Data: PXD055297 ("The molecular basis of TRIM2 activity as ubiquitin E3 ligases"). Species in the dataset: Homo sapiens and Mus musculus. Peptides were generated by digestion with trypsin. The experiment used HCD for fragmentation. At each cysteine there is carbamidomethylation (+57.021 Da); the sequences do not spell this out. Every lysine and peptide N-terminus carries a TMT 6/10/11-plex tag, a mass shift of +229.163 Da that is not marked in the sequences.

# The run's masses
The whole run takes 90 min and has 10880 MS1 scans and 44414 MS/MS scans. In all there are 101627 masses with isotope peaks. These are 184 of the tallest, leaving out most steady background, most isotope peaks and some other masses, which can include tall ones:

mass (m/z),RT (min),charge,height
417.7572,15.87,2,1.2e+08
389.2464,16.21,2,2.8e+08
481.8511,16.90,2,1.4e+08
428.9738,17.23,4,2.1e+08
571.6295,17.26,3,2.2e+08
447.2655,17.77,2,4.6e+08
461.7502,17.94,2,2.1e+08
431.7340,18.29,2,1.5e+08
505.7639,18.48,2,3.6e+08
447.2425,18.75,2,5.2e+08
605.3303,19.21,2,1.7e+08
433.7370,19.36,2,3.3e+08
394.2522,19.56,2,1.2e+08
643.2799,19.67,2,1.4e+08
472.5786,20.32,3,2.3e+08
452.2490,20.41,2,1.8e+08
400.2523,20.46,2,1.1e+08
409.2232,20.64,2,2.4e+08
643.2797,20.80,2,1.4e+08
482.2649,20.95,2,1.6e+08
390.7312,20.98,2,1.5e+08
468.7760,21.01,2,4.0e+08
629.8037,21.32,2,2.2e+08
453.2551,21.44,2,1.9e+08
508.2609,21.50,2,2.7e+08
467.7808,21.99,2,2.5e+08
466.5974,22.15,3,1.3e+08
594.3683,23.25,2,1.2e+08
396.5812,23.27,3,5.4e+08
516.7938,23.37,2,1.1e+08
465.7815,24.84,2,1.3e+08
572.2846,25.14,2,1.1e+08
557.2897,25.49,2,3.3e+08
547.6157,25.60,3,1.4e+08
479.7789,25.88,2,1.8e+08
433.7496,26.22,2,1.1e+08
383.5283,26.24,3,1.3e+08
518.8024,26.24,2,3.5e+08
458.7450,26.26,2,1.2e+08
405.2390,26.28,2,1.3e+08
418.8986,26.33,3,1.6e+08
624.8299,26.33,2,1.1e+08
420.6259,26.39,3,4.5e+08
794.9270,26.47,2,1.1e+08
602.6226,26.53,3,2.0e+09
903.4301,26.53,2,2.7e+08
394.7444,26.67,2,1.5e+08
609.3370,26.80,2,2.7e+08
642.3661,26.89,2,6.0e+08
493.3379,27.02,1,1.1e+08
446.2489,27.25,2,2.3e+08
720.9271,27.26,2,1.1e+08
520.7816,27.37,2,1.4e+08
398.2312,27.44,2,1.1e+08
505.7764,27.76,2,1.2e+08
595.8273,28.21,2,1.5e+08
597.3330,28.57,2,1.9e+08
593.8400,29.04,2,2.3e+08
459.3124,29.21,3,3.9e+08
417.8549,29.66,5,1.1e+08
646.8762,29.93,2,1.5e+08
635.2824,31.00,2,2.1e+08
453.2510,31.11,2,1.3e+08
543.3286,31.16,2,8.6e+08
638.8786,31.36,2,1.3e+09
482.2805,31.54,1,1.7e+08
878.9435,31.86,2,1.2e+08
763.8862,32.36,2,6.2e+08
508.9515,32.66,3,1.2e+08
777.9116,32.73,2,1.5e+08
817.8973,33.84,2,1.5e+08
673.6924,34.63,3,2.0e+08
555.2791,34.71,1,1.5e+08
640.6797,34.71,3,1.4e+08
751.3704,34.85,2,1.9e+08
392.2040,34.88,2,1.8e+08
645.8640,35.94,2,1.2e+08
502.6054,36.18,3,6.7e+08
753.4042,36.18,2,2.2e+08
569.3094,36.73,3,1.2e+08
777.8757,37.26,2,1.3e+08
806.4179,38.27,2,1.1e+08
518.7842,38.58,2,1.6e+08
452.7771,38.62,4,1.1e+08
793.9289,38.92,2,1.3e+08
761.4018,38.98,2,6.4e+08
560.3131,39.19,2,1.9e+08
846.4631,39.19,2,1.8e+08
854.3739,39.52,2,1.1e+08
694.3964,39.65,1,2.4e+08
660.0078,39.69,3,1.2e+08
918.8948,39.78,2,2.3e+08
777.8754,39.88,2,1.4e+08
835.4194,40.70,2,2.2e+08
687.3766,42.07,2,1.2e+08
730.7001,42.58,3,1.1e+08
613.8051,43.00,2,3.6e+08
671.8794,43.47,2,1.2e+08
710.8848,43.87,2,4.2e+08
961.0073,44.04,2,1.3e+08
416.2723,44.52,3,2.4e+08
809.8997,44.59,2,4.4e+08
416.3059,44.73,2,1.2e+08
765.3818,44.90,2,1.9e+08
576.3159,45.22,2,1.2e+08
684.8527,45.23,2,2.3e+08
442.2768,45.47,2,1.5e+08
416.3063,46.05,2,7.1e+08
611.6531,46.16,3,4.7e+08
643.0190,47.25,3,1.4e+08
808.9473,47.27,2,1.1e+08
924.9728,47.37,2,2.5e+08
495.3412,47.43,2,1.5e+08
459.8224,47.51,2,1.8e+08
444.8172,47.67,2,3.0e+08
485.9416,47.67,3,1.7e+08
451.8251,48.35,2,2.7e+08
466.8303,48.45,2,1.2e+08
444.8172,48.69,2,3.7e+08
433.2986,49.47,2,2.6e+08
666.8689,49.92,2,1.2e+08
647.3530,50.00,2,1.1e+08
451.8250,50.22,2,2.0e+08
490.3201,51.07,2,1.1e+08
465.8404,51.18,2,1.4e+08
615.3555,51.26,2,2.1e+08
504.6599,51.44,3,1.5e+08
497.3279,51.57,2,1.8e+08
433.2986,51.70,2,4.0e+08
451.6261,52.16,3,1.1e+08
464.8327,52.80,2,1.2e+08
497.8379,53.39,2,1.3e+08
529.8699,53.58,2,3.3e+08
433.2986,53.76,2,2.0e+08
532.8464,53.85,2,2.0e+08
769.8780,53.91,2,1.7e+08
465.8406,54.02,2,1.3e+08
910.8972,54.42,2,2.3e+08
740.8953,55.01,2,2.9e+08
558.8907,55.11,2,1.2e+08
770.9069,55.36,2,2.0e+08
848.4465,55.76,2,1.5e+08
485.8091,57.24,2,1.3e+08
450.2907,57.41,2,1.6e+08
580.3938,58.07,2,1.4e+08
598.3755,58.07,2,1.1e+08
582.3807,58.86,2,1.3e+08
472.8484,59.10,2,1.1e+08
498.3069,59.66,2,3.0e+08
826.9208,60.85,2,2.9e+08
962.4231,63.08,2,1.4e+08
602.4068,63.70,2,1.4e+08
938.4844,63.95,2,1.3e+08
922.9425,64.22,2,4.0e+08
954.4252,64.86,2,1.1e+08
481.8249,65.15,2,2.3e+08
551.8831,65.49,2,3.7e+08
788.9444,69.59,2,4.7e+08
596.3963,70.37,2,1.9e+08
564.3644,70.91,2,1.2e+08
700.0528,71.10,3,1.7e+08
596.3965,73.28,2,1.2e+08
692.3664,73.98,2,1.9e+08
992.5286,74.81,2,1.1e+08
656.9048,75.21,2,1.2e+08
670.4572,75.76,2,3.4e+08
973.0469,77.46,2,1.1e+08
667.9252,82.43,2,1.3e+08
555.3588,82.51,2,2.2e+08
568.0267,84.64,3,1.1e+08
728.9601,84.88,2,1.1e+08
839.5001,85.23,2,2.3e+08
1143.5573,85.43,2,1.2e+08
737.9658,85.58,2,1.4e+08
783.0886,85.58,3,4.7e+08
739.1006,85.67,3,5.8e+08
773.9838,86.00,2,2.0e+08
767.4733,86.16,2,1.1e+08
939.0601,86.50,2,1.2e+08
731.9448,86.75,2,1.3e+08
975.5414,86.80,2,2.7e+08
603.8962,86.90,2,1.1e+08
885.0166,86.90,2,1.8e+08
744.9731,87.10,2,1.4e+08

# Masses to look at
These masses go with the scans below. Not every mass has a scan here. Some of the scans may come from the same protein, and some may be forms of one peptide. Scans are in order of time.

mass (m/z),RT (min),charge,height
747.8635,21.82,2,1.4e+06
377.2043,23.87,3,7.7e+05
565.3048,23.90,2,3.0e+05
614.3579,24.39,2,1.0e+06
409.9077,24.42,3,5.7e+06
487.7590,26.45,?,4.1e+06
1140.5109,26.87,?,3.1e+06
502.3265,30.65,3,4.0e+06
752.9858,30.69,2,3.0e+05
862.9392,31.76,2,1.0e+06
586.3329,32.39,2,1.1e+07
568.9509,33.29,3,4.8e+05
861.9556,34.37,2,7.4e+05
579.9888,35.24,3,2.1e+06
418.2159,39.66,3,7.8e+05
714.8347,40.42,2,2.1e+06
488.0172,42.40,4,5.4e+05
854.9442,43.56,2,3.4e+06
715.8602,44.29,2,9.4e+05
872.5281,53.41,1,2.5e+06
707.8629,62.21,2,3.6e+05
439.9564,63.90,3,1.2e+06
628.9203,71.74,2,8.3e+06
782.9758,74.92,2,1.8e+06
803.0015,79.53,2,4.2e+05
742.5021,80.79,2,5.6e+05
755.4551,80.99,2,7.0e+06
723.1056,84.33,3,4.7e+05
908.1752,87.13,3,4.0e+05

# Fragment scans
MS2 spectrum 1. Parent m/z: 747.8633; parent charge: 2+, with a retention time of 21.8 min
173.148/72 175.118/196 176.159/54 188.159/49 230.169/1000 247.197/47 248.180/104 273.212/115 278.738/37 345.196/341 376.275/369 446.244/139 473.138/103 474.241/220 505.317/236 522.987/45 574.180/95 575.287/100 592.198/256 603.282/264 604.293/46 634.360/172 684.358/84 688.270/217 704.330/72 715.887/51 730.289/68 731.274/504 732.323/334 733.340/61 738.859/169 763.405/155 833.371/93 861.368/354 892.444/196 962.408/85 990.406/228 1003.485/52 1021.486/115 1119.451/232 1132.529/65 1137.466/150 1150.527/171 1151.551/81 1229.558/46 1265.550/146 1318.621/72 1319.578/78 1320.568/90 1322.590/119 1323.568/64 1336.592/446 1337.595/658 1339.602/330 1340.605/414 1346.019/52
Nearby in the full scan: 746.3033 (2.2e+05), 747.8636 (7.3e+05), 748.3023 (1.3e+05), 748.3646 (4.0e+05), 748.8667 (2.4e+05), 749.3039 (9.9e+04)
Candidate peptides:
1. DEEEEEEK (confidence 0.99)
Protein: Calnexin (Canx, P35564) (or a close relative)
Assignments: 230.169 -> intact tag, 376.275 -> y1, 861.368 -> b5, 345.196 -> b1, 732.323 -> b4, 603.282 -> b3, 505.317 -> y2, 1119.451 -> b7, 990.406 -> b6, 474.241 -> b2, 892.444 -> y5, 634.360 -> y3, 1150.527 -> y7, 738.859 -> parent-18^2, 763.405 -> y4, 446.244 -> a2, 1021.486 -> y6, 575.287 -> a3, 833.371 -> a5, 962.408 -> a6, 704.330 -> a4, 1132.529 -> y7-18, 1003.485 -> y6-18

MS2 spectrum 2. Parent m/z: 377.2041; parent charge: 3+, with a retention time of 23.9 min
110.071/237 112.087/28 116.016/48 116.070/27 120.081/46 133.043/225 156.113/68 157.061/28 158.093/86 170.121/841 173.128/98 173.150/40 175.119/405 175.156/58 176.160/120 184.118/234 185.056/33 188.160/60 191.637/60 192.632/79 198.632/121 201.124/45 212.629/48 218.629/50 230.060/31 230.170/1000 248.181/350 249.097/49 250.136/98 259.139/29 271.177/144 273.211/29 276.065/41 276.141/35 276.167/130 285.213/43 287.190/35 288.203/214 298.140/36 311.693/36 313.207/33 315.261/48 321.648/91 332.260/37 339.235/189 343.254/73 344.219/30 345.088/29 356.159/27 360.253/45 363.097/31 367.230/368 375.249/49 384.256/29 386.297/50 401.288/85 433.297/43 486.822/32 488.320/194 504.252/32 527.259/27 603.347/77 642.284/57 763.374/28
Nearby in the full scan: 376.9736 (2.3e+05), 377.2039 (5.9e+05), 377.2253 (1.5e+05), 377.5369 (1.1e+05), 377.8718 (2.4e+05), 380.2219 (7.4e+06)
Candidate peptides:
1. HCDSILR (confidence 0.99)
Protein: Bromodomain-containing protein 3 (Brd3, Q8K2F0)
Assignments: 230.170 -> intact tag, 175.119 -> y1, 367.230 -> b1, 110.071 -> Imm-H, 184.118 -> b1^2, 133.043 -> Imm-C(cam), 288.203 -> y2, 488.320 -> y4, 339.235 -> a1, 271.177 -> y2-17, 321.648 -> b3^2, 158.093 -> y1-17, 401.288 -> y3, 192.632 -> y3-17^2, 603.347 -> y5, 642.284 -> b3, 363.097 -> int CDS, 384.256 -> y3-17, 345.088 -> int CDS-18, 112.087 -> Imm-R-17, 763.374 -> y6, 356.159 -> b4-18^2, 527.259 -> b2

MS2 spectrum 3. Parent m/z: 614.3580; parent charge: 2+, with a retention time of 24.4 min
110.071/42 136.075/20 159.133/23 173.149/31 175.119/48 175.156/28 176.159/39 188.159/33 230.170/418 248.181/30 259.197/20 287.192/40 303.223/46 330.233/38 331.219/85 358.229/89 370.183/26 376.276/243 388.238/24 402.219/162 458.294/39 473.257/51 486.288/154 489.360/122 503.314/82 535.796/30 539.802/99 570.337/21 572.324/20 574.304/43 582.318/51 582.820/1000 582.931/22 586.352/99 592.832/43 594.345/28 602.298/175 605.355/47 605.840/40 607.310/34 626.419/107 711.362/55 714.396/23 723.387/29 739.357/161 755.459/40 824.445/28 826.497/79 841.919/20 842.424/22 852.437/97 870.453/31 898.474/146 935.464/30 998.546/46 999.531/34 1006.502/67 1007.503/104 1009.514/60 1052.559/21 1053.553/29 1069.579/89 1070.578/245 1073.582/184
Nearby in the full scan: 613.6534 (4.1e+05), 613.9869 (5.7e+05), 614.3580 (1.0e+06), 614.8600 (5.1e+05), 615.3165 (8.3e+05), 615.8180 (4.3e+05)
Candidate peptides:
1. GDAEHLK (confidence 0.99)
Protein: Testis-expressed protein 10 (Tex10, Q3URQ0)
Assignments: 230.170 -> intact tag, 376.276 -> y1, 602.298 -> b4, 402.219 -> b2, 739.357 -> b5, 489.360 -> y2, 626.419 -> y3, 852.437 -> b6, 826.497 -> y5, 711.362 -> a5, 473.257 -> b3, 605.355 -> parent-18^2, 574.304 -> a4, 110.071 -> Imm-H, 287.192 -> b1, 755.459 -> y4, 605.840 -> parent-17^2, 824.445 -> a6, 370.183 -> b5^2, 259.197 -> a1

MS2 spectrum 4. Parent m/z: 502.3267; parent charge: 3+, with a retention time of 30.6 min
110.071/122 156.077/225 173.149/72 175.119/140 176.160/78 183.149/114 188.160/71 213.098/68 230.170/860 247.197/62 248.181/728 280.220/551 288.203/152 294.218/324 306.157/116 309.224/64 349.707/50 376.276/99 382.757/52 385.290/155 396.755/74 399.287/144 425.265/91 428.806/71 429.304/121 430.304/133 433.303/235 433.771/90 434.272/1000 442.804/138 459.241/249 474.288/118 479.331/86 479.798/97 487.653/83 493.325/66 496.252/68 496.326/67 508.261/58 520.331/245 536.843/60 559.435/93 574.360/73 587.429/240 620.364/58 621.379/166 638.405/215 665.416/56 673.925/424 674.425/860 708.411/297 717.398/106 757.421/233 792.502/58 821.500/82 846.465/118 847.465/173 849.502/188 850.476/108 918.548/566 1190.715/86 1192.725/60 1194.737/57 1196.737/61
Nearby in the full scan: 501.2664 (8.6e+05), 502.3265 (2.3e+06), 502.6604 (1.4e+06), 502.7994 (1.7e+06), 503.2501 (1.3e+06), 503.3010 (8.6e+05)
Candidate peptides:
1. KPLSTSGK (confidence 0.99)
Protein: Bromodomain-containing protein 3 (Brd3, Q8K2F0)
Assignments: 230.170 -> intact tag, 918.548 -> y7, 294.218 -> b1^2, 708.411 -> y5, 520.331 -> y3, 587.429 -> b1, 433.303 -> y2, 621.379 -> y4, 399.287 -> b3^2, 442.804 -> b4^2, 376.276 -> y1, 559.435 -> a1, 821.500 -> y6, 496.326 -> parent-18^3, 493.325 -> b5^2, 536.843 -> b6^2

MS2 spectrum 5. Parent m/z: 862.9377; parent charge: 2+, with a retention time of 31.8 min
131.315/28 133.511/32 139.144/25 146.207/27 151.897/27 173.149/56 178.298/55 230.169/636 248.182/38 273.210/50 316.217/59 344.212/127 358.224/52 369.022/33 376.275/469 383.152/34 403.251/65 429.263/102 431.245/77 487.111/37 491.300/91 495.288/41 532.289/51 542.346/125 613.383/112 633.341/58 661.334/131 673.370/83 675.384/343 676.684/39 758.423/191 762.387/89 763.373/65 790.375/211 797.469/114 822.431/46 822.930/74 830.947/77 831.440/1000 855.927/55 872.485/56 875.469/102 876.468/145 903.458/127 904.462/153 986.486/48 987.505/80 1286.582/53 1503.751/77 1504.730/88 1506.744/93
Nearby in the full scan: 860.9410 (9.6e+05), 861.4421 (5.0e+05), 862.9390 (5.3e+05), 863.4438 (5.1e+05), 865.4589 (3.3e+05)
Candidate peptides:
1. NSTEEIM(ox)PSDK (confidence 0.99)
Protein: PHD finger protein 14 (Phf14, Q9D4H9)
Assignments: 230.169 -> intact tag, 376.275 -> y1, 675.384 -> y4, 790.375 -> b5, 758.423 -> y5-64, 661.334 -> b4, 903.458 -> b6, 344.212 -> b1, 875.469 -> a6, 491.300 -> y2, 431.245 -> b2, 403.251 -> a2, 316.217 -> a1, 633.341 -> a4, 532.289 -> b3

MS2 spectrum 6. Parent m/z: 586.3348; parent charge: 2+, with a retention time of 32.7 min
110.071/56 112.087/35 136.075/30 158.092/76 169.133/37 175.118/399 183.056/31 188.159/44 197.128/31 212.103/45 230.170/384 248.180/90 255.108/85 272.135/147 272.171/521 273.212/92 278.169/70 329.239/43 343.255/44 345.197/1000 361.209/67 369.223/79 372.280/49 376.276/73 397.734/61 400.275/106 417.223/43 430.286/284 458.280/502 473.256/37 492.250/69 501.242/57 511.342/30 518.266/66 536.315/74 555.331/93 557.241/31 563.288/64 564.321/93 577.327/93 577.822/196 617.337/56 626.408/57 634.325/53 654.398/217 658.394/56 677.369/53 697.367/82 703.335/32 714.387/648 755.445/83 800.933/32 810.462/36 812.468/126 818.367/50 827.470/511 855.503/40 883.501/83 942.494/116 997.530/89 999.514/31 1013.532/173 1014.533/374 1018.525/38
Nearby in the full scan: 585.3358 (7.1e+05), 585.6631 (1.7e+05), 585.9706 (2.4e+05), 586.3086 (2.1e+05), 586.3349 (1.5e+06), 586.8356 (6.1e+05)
Candidate peptides:
1. DIPVTGANR (confidence 0.99)
Protein: Ubiquitin-protein ligase E3C (Ube3c, Q80U95)
Assignments: 345.197 -> b1, 714.387 -> y7, 827.470 -> y8, 458.280 -> b2, 175.118 -> y1, 230.170 -> intact tag, 430.286 -> a2, 654.398 -> b4, 577.822 -> parent-17^2, 272.135 -> y2-17, 812.468 -> b6, 555.331 -> b3, 577.327 -> parent-18^2, 755.445 -> b5, 883.501 -> b7, 697.367 -> y7-17, 158.092 -> y1-17, 518.266 -> y5, 501.242 -> y5-17, 626.408 -> a4, 617.337 -> y6, 417.223 -> y4, 169.133 -> int PV-28, 112.087 -> Imm-R-17, 197.128 -> int PV

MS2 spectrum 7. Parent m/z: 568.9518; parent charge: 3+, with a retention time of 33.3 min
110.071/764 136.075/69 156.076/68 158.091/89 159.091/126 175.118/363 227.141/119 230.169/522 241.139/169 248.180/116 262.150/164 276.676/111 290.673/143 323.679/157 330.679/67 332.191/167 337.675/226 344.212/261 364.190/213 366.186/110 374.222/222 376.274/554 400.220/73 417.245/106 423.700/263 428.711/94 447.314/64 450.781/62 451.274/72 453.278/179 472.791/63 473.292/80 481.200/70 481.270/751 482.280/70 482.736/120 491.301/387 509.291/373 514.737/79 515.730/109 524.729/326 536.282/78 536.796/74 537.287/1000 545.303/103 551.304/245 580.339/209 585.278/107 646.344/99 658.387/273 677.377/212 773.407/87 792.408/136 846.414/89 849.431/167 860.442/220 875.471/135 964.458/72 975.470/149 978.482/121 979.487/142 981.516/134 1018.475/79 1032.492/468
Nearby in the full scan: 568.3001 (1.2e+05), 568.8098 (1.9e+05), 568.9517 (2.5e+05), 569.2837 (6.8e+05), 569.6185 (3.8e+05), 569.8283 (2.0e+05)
Candidate peptides:
1. NHVM(ox)EGDWDK (confidence 0.99)
Protein: WD repeat-containing protein 26 (Wdr26, Q8C6G8)
Assignments: 110.071 -> Imm-H, 481.270 -> b2, 376.274 -> y1, 230.169 -> intact tag, 491.301 -> y2, 344.212 -> b1, 364.190 -> b4^2, 677.377 -> y3, 580.339 -> b3, 453.278 -> a2, 241.139 -> b2^2, 849.431 -> y5, 290.673 -> b3^2, 792.408 -> y4, 159.091 -> Imm-W, 428.711 -> b5^2, 473.292 -> y2-18, 514.737 -> b7^2, 330.679 -> y3-17^2

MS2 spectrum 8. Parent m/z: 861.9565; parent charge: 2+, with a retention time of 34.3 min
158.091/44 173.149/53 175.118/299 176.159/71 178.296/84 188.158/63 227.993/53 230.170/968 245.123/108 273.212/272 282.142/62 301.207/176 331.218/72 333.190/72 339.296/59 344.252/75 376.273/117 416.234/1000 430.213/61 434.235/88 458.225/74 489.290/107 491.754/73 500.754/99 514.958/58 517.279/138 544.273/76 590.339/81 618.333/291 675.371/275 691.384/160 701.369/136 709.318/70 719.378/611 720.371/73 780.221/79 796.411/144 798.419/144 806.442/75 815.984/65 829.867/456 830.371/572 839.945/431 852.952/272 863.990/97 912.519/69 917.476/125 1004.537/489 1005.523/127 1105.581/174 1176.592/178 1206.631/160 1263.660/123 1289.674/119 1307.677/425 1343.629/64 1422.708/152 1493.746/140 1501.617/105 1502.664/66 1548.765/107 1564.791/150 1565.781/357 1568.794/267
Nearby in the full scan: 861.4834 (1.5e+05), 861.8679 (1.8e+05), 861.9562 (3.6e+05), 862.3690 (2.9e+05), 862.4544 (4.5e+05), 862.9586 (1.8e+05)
Candidate peptides:
1. ADTTTPTTSAITASR (confidence 0.99)
Protein: Bromodomain-containing protein 3 (Brd3, Q8K2F0)
Assignments: 416.234 -> b2, 230.170 -> intact tag, 719.378 -> b5, 1004.537 -> y10, 1307.677 -> y13, 175.118 -> y1, 618.333 -> b4, 273.212 -> a1, 852.952 -> parent-18^2, 1176.592 -> b10, 301.207 -> b1, 1105.581 -> y11, 691.384 -> a5, 1206.631 -> y12, 1422.708 -> y14, 798.419 -> b6-18, 517.279 -> b3, 701.369 -> b5-18, 917.476 -> b7, 1289.674 -> b11, 245.123 -> y2-17, 489.290 -> a3, 434.235 -> y4, 806.442 -> y8, 458.225 -> int PTTSA, 333.190 -> y3, 158.091 -> y1-17

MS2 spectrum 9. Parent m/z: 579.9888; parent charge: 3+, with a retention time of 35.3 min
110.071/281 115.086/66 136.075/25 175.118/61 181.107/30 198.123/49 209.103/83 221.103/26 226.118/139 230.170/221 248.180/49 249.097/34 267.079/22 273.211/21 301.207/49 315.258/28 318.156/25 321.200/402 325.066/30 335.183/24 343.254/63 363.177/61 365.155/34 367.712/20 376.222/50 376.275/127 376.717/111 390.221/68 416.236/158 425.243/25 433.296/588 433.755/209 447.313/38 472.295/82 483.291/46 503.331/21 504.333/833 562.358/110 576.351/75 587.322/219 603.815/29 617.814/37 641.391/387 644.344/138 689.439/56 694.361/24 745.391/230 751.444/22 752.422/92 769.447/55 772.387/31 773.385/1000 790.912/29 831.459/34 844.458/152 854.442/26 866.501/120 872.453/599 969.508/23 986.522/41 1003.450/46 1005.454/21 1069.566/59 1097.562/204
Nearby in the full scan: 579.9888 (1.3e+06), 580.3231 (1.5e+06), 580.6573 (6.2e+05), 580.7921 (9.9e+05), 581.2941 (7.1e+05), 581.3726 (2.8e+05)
Candidate peptides:
1. LEDGEVPQHAGK (confidence 0.99)
Protein: Bromodomain-containing protein 3 (Brd3, Q8K2F0)
Assignments: 773.385 -> b5, 504.333 -> y3, 872.453 -> b6, 433.296 -> y2, 321.200 -> y4^2, 641.391 -> y4, 110.071 -> Imm-H, 745.391 -> a5, 230.170 -> intact tag, 587.322 -> b3, 433.755 -> y6^2, 1097.562 -> b8, 844.458 -> a6, 226.118 -> int PQ, 644.344 -> b4, 376.275 -> y1, 866.501 -> y6, 376.717 -> y5-17^2, 752.422 -> y5-17, 209.103 -> int HA, 472.295 -> b2, 343.254 -> b1, 363.177 -> int PQH, 1069.566 -> a8, 769.447 -> y5, 198.123 -> int PQ-28, 483.291 -> y7^2, 617.814 -> b9^2, 181.107 -> int HA-28, 315.258 -> a1, 854.442 -> b6-18, 425.243 -> y6-17^2, 969.508 -> b7

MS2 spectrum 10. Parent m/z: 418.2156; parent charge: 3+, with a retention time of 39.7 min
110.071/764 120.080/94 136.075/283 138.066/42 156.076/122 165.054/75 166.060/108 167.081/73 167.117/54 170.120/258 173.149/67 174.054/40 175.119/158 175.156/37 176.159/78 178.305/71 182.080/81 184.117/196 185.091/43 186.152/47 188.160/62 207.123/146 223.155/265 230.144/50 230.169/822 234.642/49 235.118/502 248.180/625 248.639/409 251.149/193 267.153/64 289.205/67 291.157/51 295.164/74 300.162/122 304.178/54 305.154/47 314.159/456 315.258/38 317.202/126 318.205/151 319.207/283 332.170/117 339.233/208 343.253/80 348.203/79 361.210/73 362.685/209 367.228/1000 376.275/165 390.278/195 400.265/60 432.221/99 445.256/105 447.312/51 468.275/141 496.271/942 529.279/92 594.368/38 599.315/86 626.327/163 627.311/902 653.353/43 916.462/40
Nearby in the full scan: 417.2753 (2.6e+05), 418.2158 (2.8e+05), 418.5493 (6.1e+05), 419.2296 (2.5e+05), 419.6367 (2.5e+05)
Candidate peptides: no confident match

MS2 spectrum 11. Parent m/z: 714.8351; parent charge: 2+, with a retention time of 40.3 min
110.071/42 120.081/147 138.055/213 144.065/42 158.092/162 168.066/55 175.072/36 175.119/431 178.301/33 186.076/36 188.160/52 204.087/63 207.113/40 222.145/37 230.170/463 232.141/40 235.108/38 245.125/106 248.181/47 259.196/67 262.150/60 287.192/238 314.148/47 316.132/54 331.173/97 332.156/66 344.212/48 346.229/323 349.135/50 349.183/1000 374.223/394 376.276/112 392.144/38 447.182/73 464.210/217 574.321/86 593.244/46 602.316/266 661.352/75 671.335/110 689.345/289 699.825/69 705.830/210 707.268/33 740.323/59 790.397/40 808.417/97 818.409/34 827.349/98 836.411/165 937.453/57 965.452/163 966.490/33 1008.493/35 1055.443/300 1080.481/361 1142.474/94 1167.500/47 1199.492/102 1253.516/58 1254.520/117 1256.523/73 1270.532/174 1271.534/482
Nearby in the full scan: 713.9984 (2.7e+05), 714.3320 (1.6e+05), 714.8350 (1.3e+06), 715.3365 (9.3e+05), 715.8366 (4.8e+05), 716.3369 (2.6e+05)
Candidate peptides:
1. GSPMSFEDSSR (confidence 0.99)
Protein: Ubiquitin-protein ligase E3C (Ube3c, Q80U95)
Assignments: 349.183 -> y3, 230.170 -> intact tag, 175.119 -> y1, 374.223 -> b2, 1080.481 -> b8, 346.229 -> a2, 1055.443 -> y9, 689.345 -> b5, 602.316 -> b4, 287.192 -> b1, 464.210 -> y4, 705.830 -> parent-18^2, 836.411 -> b6, 965.452 -> b7, 158.092 -> y1-17, 120.081 -> Imm-F, 671.335 -> b5-18, 245.125 -> y2-17, 827.349 -> y7, 808.417 -> a6, 331.173 -> y3-18, 1142.474 -> y10, 574.321 -> a4, 661.352 -> a5, 447.182 -> y4-17, 259.196 -> a1, 332.156 -> y3-17, 262.150 -> y2, 740.323 -> y6, 316.132 -> int SPM, 1167.500 -> b9, 593.244 -> y5, 207.113 -> int SF-28, 235.108 -> int SF, 392.144 -> int FED, 175.072 -> int SS, 818.409 -> b6-18, 707.268 -> int PMSFED

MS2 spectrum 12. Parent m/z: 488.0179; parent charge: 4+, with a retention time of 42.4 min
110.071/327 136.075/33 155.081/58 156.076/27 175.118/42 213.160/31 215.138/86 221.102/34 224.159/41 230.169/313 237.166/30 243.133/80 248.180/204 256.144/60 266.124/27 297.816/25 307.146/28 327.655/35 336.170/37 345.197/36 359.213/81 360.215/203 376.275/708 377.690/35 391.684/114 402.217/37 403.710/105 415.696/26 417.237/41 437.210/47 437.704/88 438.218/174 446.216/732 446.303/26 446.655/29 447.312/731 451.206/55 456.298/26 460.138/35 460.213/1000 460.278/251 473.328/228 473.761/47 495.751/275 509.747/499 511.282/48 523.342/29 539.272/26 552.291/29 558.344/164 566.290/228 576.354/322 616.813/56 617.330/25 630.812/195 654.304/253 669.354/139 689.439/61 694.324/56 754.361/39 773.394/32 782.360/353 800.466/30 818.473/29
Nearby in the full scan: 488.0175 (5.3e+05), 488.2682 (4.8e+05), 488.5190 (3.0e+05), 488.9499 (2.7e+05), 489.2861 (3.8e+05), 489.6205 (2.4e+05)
Candidate peptides:
1. DGHDQHVLELEAK (confidence 0.99)
Protein: CAP-Gly domain-containing linker protein 1 (Clip1, Q922J3)
Assignments: 460.213 -> b6^2, 447.312 -> y2, 376.275 -> y1, 509.747 -> b7^2, 782.360 -> b5, 110.071 -> Imm-H, 576.354 -> y3, 230.169 -> intact tag, 654.304 -> b4, 566.290 -> b8^2, 630.812 -> b9^2, 558.344 -> y3-18, 391.684 -> b5^2, 215.138 -> int LE-28, 243.133 -> int LE, 689.439 -> y4, 451.206 -> b6-18^2, 511.282 -> a3, 224.159 -> y2^2, 754.361 -> a5, 402.217 -> b2, 345.197 -> b1, 327.655 -> b4^2, 213.160 -> int VL, 800.466 -> y5-18, 818.473 -> y5, 307.146 -> b6^3, 266.124 -> int QH, 539.272 -> b3

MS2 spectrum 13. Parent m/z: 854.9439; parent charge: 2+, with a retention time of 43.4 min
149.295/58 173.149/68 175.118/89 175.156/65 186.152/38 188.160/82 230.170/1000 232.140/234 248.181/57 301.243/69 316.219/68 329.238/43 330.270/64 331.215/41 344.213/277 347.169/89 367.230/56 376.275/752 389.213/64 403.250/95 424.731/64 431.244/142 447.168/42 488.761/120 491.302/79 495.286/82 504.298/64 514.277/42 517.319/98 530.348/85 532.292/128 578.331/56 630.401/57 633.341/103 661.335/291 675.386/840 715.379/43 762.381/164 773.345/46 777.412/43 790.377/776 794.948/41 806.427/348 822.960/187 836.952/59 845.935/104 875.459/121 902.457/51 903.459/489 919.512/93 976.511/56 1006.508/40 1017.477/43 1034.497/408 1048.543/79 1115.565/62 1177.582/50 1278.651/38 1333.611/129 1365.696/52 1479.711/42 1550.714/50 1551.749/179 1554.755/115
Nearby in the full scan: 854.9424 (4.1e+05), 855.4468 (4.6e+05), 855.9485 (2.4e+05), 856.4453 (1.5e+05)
Against scan 5, the neutral mass is about 15.99 Da lighter. Recurring here: scan 5's b2, b3, b4, b5, b6, y1, y2 and y4.
Candidate peptides:
1. NSTEEIMPSDK (confidence 0.99)
Protein: PHD finger protein 14 (Phf14, Q9D4H9)
Assignments: 230.170 -> intact tag, 675.386 -> y4, 790.377 -> b5, 376.275 -> y1, 903.459 -> b6, 1034.497 -> b7, 806.427 -> y5, 661.335 -> b4, 344.213 -> b1, 762.381 -> a5, 431.244 -> b2, 1333.611 -> b10, 532.292 -> b3, 845.935 -> parent-18^2, 633.341 -> a4, 403.250 -> a2, 919.512 -> y6, 1048.543 -> y7, 491.302 -> y2, 316.219 -> a1, 504.298 -> a3, 578.331 -> y3, 773.345 -> b5-17, 1017.477 -> b7-17, 514.277 -> b3-18, 447.168 -> int STEE, 1006.508 -> a7, 1278.651 -> y9

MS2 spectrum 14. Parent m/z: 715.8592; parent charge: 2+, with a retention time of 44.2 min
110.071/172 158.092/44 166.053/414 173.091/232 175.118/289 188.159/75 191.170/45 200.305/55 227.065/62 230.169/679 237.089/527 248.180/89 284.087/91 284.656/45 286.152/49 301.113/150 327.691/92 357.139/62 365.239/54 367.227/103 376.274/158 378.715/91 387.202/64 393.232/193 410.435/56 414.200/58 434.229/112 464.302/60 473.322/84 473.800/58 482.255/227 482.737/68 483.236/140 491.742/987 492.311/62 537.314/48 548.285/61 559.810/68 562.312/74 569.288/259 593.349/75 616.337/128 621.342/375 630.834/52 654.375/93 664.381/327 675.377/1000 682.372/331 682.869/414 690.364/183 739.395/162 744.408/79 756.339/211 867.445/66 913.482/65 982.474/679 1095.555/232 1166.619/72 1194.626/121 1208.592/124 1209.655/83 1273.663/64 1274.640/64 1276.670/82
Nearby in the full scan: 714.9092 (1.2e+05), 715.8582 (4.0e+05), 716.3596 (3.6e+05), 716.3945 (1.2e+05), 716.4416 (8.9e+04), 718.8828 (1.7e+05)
Candidate peptides:
1. HDSIGQDLVAM(ox) (confidence 0.99)
Protein: Trifunctional purine biosynthetic protein adenosine-3 (Gart, Q64737)
Assignments: 491.742 -> b7^2, 230.169 -> intact tag, 982.474 -> b7, 237.089 -> y2, 166.053 -> y1, 682.372 -> b4, 569.288 -> b3, 1095.555 -> b8, 173.091 -> y2-64, 482.255 -> b2, 110.071 -> Imm-H, 739.395 -> b5, 301.113 -> int GQD, 1194.626 -> b9, 434.229 -> b6^2, 367.227 -> b1, 654.375 -> a4, 482.737 -> b7-18^2, 867.445 -> b6, 548.285 -> b8^2

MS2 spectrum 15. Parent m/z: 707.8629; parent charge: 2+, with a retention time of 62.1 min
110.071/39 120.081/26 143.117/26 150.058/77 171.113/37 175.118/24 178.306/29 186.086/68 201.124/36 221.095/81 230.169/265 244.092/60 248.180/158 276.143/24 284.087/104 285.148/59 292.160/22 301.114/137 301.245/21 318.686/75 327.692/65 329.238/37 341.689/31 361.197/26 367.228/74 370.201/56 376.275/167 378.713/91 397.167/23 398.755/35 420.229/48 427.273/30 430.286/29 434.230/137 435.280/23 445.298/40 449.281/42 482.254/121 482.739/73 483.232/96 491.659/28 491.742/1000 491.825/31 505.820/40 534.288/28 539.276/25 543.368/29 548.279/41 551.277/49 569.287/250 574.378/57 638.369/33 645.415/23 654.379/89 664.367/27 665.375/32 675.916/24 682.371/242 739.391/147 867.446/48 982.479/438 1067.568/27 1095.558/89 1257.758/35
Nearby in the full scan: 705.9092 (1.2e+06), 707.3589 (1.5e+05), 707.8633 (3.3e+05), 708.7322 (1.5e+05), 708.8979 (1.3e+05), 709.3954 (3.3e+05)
Relative to scan 14, the neutral mass is about 15.99 Da lighter. Shared peaks include scan 14's b3, b4, b5, b6, b6^2, b7, b7^2 and b8. Shifted by that mass: scan 14's y1 to 150.058, y2 to 221.095.
Candidate peptides:
1. HDSIGQDLVAM (confidence 0.99)
Protein: Trifunctional purine biosynthetic protein adenosine-3 (Gart, Q64737)
Assignments: 491.742 -> b7^2, 982.479 -> b7, 230.169 -> intact tag, 569.287 -> b3, 682.371 -> b4, 739.391 -> b5, 301.114 -> int GQD, 434.230 -> b6^2, 482.254 -> b2, 483.232 -> b7-17^2, 1095.558 -> b8, 654.379 -> a4, 221.095 -> y2, 150.058 -> y1, 367.228 -> b1, 482.739 -> b7-18^2, 186.086 -> int GQ, 244.092 -> int QD, 370.201 -> b5^2, 551.277 -> b3-18, 867.446 -> b6, 548.279 -> y5, 110.071 -> Imm-H, 171.113 -> int IG, 201.124 -> int SI, 664.367 -> b4-18, 1067.568 -> a8, 361.197 -> b5-18^2, 143.117 -> int IG-28, 539.276 -> b8-18^2

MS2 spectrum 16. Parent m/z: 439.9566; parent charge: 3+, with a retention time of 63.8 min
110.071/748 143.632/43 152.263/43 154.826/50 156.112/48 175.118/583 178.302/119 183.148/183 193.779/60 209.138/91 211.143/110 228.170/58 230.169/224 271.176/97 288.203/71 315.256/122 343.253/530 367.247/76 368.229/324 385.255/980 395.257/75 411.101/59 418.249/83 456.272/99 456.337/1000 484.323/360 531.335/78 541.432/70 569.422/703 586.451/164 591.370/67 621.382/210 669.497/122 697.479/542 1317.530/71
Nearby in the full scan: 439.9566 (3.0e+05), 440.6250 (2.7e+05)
Candidate peptides:
1. LLLQHVPLR (confidence 0.99)
Protein: Testis-expressed protein 10 (Tex10, Q3URQ0)
Assignments: 456.337 -> b2, 385.255 -> y3, 110.071 -> Imm-H, 569.422 -> b3, 175.118 -> y1, 697.479 -> b4, 343.253 -> b1, 484.323 -> y4, 368.229 -> y3-17, 230.169 -> intact tag, 621.382 -> y5, 183.148 -> int PL-28, 315.256 -> a1, 211.143 -> int PL, 271.176 -> y2-17, 367.247 -> y3-18, 288.203 -> y2, 541.432 -> a3

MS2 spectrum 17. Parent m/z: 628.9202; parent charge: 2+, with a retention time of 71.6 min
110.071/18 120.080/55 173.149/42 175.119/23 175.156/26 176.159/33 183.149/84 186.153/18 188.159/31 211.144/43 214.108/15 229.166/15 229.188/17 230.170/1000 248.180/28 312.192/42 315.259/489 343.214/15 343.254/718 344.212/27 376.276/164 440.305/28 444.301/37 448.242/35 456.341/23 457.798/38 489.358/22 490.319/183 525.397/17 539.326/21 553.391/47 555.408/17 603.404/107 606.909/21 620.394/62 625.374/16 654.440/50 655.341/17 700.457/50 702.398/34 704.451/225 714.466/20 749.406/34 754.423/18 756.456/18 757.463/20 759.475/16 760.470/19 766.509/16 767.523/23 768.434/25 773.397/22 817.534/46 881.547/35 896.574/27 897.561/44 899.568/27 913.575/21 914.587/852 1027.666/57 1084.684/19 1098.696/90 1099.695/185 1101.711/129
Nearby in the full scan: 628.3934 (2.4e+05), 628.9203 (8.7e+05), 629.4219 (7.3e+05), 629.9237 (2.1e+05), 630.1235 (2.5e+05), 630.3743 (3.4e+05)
Candidate peptides:
1. LPITLNK (confidence 0.75)
2. IPLTINK (confidence 0.25)
The I/L forms fit the peaks equally well.
Protein: AP-2 complex subunit alpha-2 (Ap2a2, P17427) (or a close relative)
Assignments for the first candidate: 230.170 -> intact tag, 914.587 -> y6, 343.254 -> b1, 315.259 -> a1, 704.451 -> y4, 490.319 -> y2, 376.276 -> y1, 603.404 -> y3, 183.149 -> int PI-28, 654.440 -> b4, 553.391 -> b3, 817.534 -> y5, 897.561 -> y6-17, 211.144 -> int PI, 312.192 -> int PIT, 457.798 -> y6^2, 440.305 -> b2, 896.574 -> y6-18, 344.212 -> y4-17^2, 767.523 -> b5, 525.397 -> a3

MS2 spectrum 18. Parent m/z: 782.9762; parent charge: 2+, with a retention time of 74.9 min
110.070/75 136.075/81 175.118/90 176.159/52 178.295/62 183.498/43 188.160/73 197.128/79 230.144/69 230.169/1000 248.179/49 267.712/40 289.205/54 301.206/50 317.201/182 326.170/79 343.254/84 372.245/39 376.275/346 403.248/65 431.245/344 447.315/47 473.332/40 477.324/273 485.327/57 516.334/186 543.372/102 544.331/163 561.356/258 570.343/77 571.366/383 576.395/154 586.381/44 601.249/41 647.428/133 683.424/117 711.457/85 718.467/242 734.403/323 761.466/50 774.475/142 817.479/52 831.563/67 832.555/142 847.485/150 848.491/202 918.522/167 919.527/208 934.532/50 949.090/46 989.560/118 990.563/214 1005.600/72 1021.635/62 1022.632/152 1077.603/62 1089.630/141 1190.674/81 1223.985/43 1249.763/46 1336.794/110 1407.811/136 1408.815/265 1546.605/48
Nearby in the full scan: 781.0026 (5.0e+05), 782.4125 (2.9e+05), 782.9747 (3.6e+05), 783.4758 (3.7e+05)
Candidate peptides:
1. SNIW(kyn)LAAVTK (confidence 0.90)
Protein: AP-2 complex subunit mu (Ap2m1, P84091)
Assignments: 230.169 -> intact tag, 376.275 -> y1, 431.245 -> b2, 734.403 -> b4, 477.324 -> y2, 718.467 -> y5, 516.334 -> a3, 317.201 -> b1, 918.522 -> b6, 544.331 -> b3, 576.395 -> y3, 847.485 -> b5, 647.428 -> y4, 989.560 -> b7, 403.248 -> a2, 1021.635 -> y7, 289.205 -> a1

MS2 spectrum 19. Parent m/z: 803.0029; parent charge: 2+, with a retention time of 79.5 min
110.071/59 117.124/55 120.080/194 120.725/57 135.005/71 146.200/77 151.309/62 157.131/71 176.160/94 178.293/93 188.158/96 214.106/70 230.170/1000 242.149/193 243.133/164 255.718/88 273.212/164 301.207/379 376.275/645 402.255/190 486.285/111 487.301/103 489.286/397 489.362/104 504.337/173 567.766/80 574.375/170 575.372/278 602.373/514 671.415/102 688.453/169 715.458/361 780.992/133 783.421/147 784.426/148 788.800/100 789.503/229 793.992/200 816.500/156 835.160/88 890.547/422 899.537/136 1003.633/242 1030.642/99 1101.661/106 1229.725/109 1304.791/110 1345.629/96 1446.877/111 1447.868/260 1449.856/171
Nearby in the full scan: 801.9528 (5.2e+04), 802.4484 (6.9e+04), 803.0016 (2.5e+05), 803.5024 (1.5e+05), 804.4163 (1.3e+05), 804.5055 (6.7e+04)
Candidate peptides:
1. ATSLITTLAQK (confidence 0.99)
Protein: AP-2 complex subunit alpha-2 (Ap2a2, P17427)
Assignments: 230.170 -> intact tag, 376.275 -> y1, 602.373 -> b4, 890.547 -> y6, 489.286 -> b3, 301.207 -> b1, 715.458 -> b5, 575.372 -> y3, 1003.633 -> y7, 789.503 -> y5, 793.992 -> parent-18^2, 402.255 -> b2, 504.337 -> y2, 574.375 -> a4, 688.453 -> y4, 273.212 -> a1, 816.500 -> b6, 899.537 -> b7-18, 1304.791 -> y10, 1229.725 -> b10, 1101.661 -> b9, 487.301 -> y2-17, 1030.642 -> b8

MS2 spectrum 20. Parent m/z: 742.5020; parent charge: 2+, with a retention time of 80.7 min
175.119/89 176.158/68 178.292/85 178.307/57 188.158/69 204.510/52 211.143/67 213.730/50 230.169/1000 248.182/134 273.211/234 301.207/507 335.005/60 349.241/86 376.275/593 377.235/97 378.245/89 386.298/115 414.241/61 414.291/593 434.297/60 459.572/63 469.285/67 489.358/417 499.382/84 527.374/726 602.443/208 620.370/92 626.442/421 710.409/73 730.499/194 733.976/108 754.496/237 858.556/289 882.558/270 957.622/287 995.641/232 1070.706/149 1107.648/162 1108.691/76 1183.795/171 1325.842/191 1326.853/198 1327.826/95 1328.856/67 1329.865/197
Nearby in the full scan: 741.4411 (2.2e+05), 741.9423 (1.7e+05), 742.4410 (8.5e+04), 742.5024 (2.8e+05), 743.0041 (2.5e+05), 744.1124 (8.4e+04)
Candidate peptides:
1. AILVQQIIK (confidence 0.99)
Protein: Testis-expressed protein 10 (Tex10, Q3URQ0)
Assignments: 230.169 -> intact tag, 527.374 -> b3, 376.275 -> y1, 414.291 -> b2, 301.207 -> b1, 626.442 -> b4, 489.358 -> y2, 858.556 -> y5, 957.622 -> y6, 882.558 -> b6, 754.496 -> b5, 273.211 -> a1, 995.641 -> b7, 602.443 -> y3, 730.499 -> y4, 1183.795 -> y8, 1070.706 -> y7, 386.298 -> a2, 499.382 -> a3

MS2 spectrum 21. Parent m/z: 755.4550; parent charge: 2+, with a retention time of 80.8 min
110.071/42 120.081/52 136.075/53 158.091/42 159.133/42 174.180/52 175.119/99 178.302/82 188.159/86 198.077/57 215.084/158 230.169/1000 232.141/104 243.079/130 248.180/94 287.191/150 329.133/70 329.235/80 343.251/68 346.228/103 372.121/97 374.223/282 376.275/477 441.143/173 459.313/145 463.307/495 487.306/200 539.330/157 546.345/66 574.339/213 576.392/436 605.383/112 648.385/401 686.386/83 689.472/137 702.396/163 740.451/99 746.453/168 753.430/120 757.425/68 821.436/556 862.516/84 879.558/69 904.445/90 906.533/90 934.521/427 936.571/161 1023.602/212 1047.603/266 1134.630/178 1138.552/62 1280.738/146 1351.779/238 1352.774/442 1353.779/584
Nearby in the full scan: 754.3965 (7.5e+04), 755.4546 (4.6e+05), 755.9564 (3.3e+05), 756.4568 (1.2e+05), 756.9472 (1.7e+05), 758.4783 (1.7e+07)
Candidate peptides:
1. GSLSGW(kyn)ILSK (confidence 0.90)
Protein: Calnexin (Canx, P35564)
Assignments: 230.169 -> intact tag, 821.436 -> b6, 463.307 -> y2, 376.275 -> y1, 576.392 -> y3, 934.521 -> b7, 374.223 -> b2, 1047.603 -> b8, 574.339 -> b4, 1023.602 -> y7, 487.306 -> b3, 1134.630 -> b9, 746.453 -> parent-18^2, 936.571 -> y6, 287.191 -> b1, 459.313 -> a3, 689.472 -> y4, 346.228 -> a2, 862.516 -> y5-17, 546.345 -> a4

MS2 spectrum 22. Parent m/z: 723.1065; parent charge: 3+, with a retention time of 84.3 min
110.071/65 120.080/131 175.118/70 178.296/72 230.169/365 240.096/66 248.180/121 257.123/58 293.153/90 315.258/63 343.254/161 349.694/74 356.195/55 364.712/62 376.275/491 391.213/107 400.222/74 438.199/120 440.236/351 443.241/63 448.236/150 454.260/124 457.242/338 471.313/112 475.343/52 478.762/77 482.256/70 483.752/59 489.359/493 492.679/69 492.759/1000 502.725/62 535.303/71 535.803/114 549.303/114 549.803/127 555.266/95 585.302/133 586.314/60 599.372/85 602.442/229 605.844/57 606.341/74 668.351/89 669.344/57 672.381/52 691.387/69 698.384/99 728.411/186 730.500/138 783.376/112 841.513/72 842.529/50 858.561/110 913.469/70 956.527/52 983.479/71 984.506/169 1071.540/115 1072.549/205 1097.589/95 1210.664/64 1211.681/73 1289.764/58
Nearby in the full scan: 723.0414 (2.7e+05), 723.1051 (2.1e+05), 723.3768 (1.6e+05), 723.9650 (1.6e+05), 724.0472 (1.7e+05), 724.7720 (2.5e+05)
Relative to scan 20, the neutral mass is about 683.31 Da heavier. Recurring here: that scan's y1, y2, y3, y4 and y5. Shifted by that mass: scan 20's b1 to 984.506 (b7 here), b2 to 1097.589 (b8 here), b3 to 1210.664 (b9 here).
Candidate peptides:
1. SHMLTNAILVQQIIK (confidence 0.99)
Protein: Testis-expressed protein 10 (Tex10, Q3URQ0)
Assignments: 492.759 -> b7^2, 489.359 -> y2, 376.275 -> y1, 230.169 -> intact tag, 457.242 -> b6^2, 602.442 -> y3, 984.506 -> b7, 448.236 -> b6-18^2, 730.500 -> y4, 585.302 -> b3, 549.803 -> b8^2 M+1, 454.260 -> b2, 549.303 -> b8^2, 858.561 -> y5, 391.213 -> b5-18^2, 698.384 -> b4, 1097.589 -> b8, 293.153 -> b3^2, 606.341 -> b9^2 M+1, 400.222 -> b5^2, 349.694 -> b4^2, 913.469 -> b6, 110.071 -> Imm-H, 1210.664 -> b9, 483.752 -> b7-18^2, 257.123 -> int QQ, 605.844 -> b9^2

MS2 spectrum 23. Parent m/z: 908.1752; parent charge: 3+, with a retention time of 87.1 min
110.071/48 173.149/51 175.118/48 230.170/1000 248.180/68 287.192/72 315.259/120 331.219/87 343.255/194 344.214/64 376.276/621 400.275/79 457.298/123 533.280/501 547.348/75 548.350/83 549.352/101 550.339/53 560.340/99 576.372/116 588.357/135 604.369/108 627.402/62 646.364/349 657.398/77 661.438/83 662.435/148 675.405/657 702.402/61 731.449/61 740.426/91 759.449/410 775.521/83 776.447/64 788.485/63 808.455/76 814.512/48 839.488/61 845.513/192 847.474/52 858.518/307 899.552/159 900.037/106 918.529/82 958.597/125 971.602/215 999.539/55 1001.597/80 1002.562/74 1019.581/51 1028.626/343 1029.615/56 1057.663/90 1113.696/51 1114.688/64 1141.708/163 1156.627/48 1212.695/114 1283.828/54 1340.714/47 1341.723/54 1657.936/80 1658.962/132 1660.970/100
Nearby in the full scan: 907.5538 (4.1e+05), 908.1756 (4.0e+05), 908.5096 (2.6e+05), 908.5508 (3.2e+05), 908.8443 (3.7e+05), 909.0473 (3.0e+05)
Candidate peptides:
1. NPELSTQLIDIIHTAASQANK (confidence 0.90)
Protein: Testis-expressed protein 10 (Tex10, Q3URQ0)
Assignments: 230.170 -> intact tag, 376.276 -> y1, 918.529 -> y7, 344.214 -> b1, 776.447 -> y5, 999.539 -> b7, 1341.723 -> b10 M+1, 847.474 -> y6, 1019.581 -> y8, 110.071 -> Imm-H, 1156.627 -> y9, 1340.714 -> b10

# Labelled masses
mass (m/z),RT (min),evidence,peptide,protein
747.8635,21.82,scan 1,DEEEEEEK,Canx (or a close relative)
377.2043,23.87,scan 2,HCDSILR,Brd3
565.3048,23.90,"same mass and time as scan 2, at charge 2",HCDSILR,Brd3
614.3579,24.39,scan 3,GDAEHLK,Tex10
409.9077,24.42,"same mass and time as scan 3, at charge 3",GDAEHLK,Tex10
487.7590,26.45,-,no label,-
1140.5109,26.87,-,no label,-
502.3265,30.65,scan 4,KPLSTSGK,Brd3
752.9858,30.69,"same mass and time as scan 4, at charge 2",KPLSTSGK,Brd3
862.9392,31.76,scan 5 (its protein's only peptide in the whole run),NSTEEIM(ox)PSDK,Phf14 (rests on one peptide)
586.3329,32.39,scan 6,DIPVTGANR,Ube3c
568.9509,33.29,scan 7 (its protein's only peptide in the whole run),NHVM(ox)EGDWDK,Wdr26 (rests on one peptide)
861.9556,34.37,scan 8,ADTTTPTTSAITASR,Brd3
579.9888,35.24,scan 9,LEDGEVPQHAGK,Brd3
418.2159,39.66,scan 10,no label,-
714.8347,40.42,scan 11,GSPMSFEDSSR,Ube3c
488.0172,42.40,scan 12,DGHDQHVLELEAK,Clip1
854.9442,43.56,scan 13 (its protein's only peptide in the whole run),NSTEEIMPSDK,Phf14 (rests on one peptide)
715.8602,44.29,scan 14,HDSIGQDLVAM(ox),Gart
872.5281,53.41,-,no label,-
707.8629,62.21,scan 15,HDSIGQDLVAM,Gart
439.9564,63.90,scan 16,LLLQHVPLR,Tex10
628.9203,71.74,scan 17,LPITLNK (I or L uncertain),Ap2a2 (or a close relative)
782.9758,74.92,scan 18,SNIW(kyn)LAAVTK,Ap2m1
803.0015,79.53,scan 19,ATSLITTLAQK,Ap2a2
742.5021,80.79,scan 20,AILVQQIIK,Tex10
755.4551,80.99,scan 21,GSLSGW(kyn)ILSK,Canx
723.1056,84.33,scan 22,SHMLTNAILVQQIIK,Tex10
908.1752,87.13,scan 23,NPELSTQLIDIIHTAASQANK,Tex10

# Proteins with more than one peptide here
- Scans 1 and 21: 2 peptides of Calnexin (Canx, P35564). These scans cover residues 79-88 and 539-546 of its 591 residues. 1 of the peptides could also come from a close relative.
- Scans 2, 4, 8 and 9: 4 peptides of Bromodomain-containing protein 3 (Brd3, Q8K2F0). These scans cover residues 245-259, 292-303, 313-319 and 644-651 of its 726 residues.
- Scans 3, 16, 20, 22 and 23: 5 peptides of Testis-expressed protein 10 (Tex10, Q3URQ0). These scans cover residues 565-585, 813-819 and 865-888 of its 928 residues.
- Scans 6 and 11: 2 peptides of Ubiquitin-protein ligase E3C (Ube3c, Q80U95). These scans cover residues 485-495 and 908-916 of its 1083 residues.
- Scans 17 and 19: 2 peptides of AP-2 complex subunit alpha-2 (Ap2a2, P17427). These scans cover residues 207-217 and 818-824 of its 938 residues. 1 of the peptides could also come from a close relative.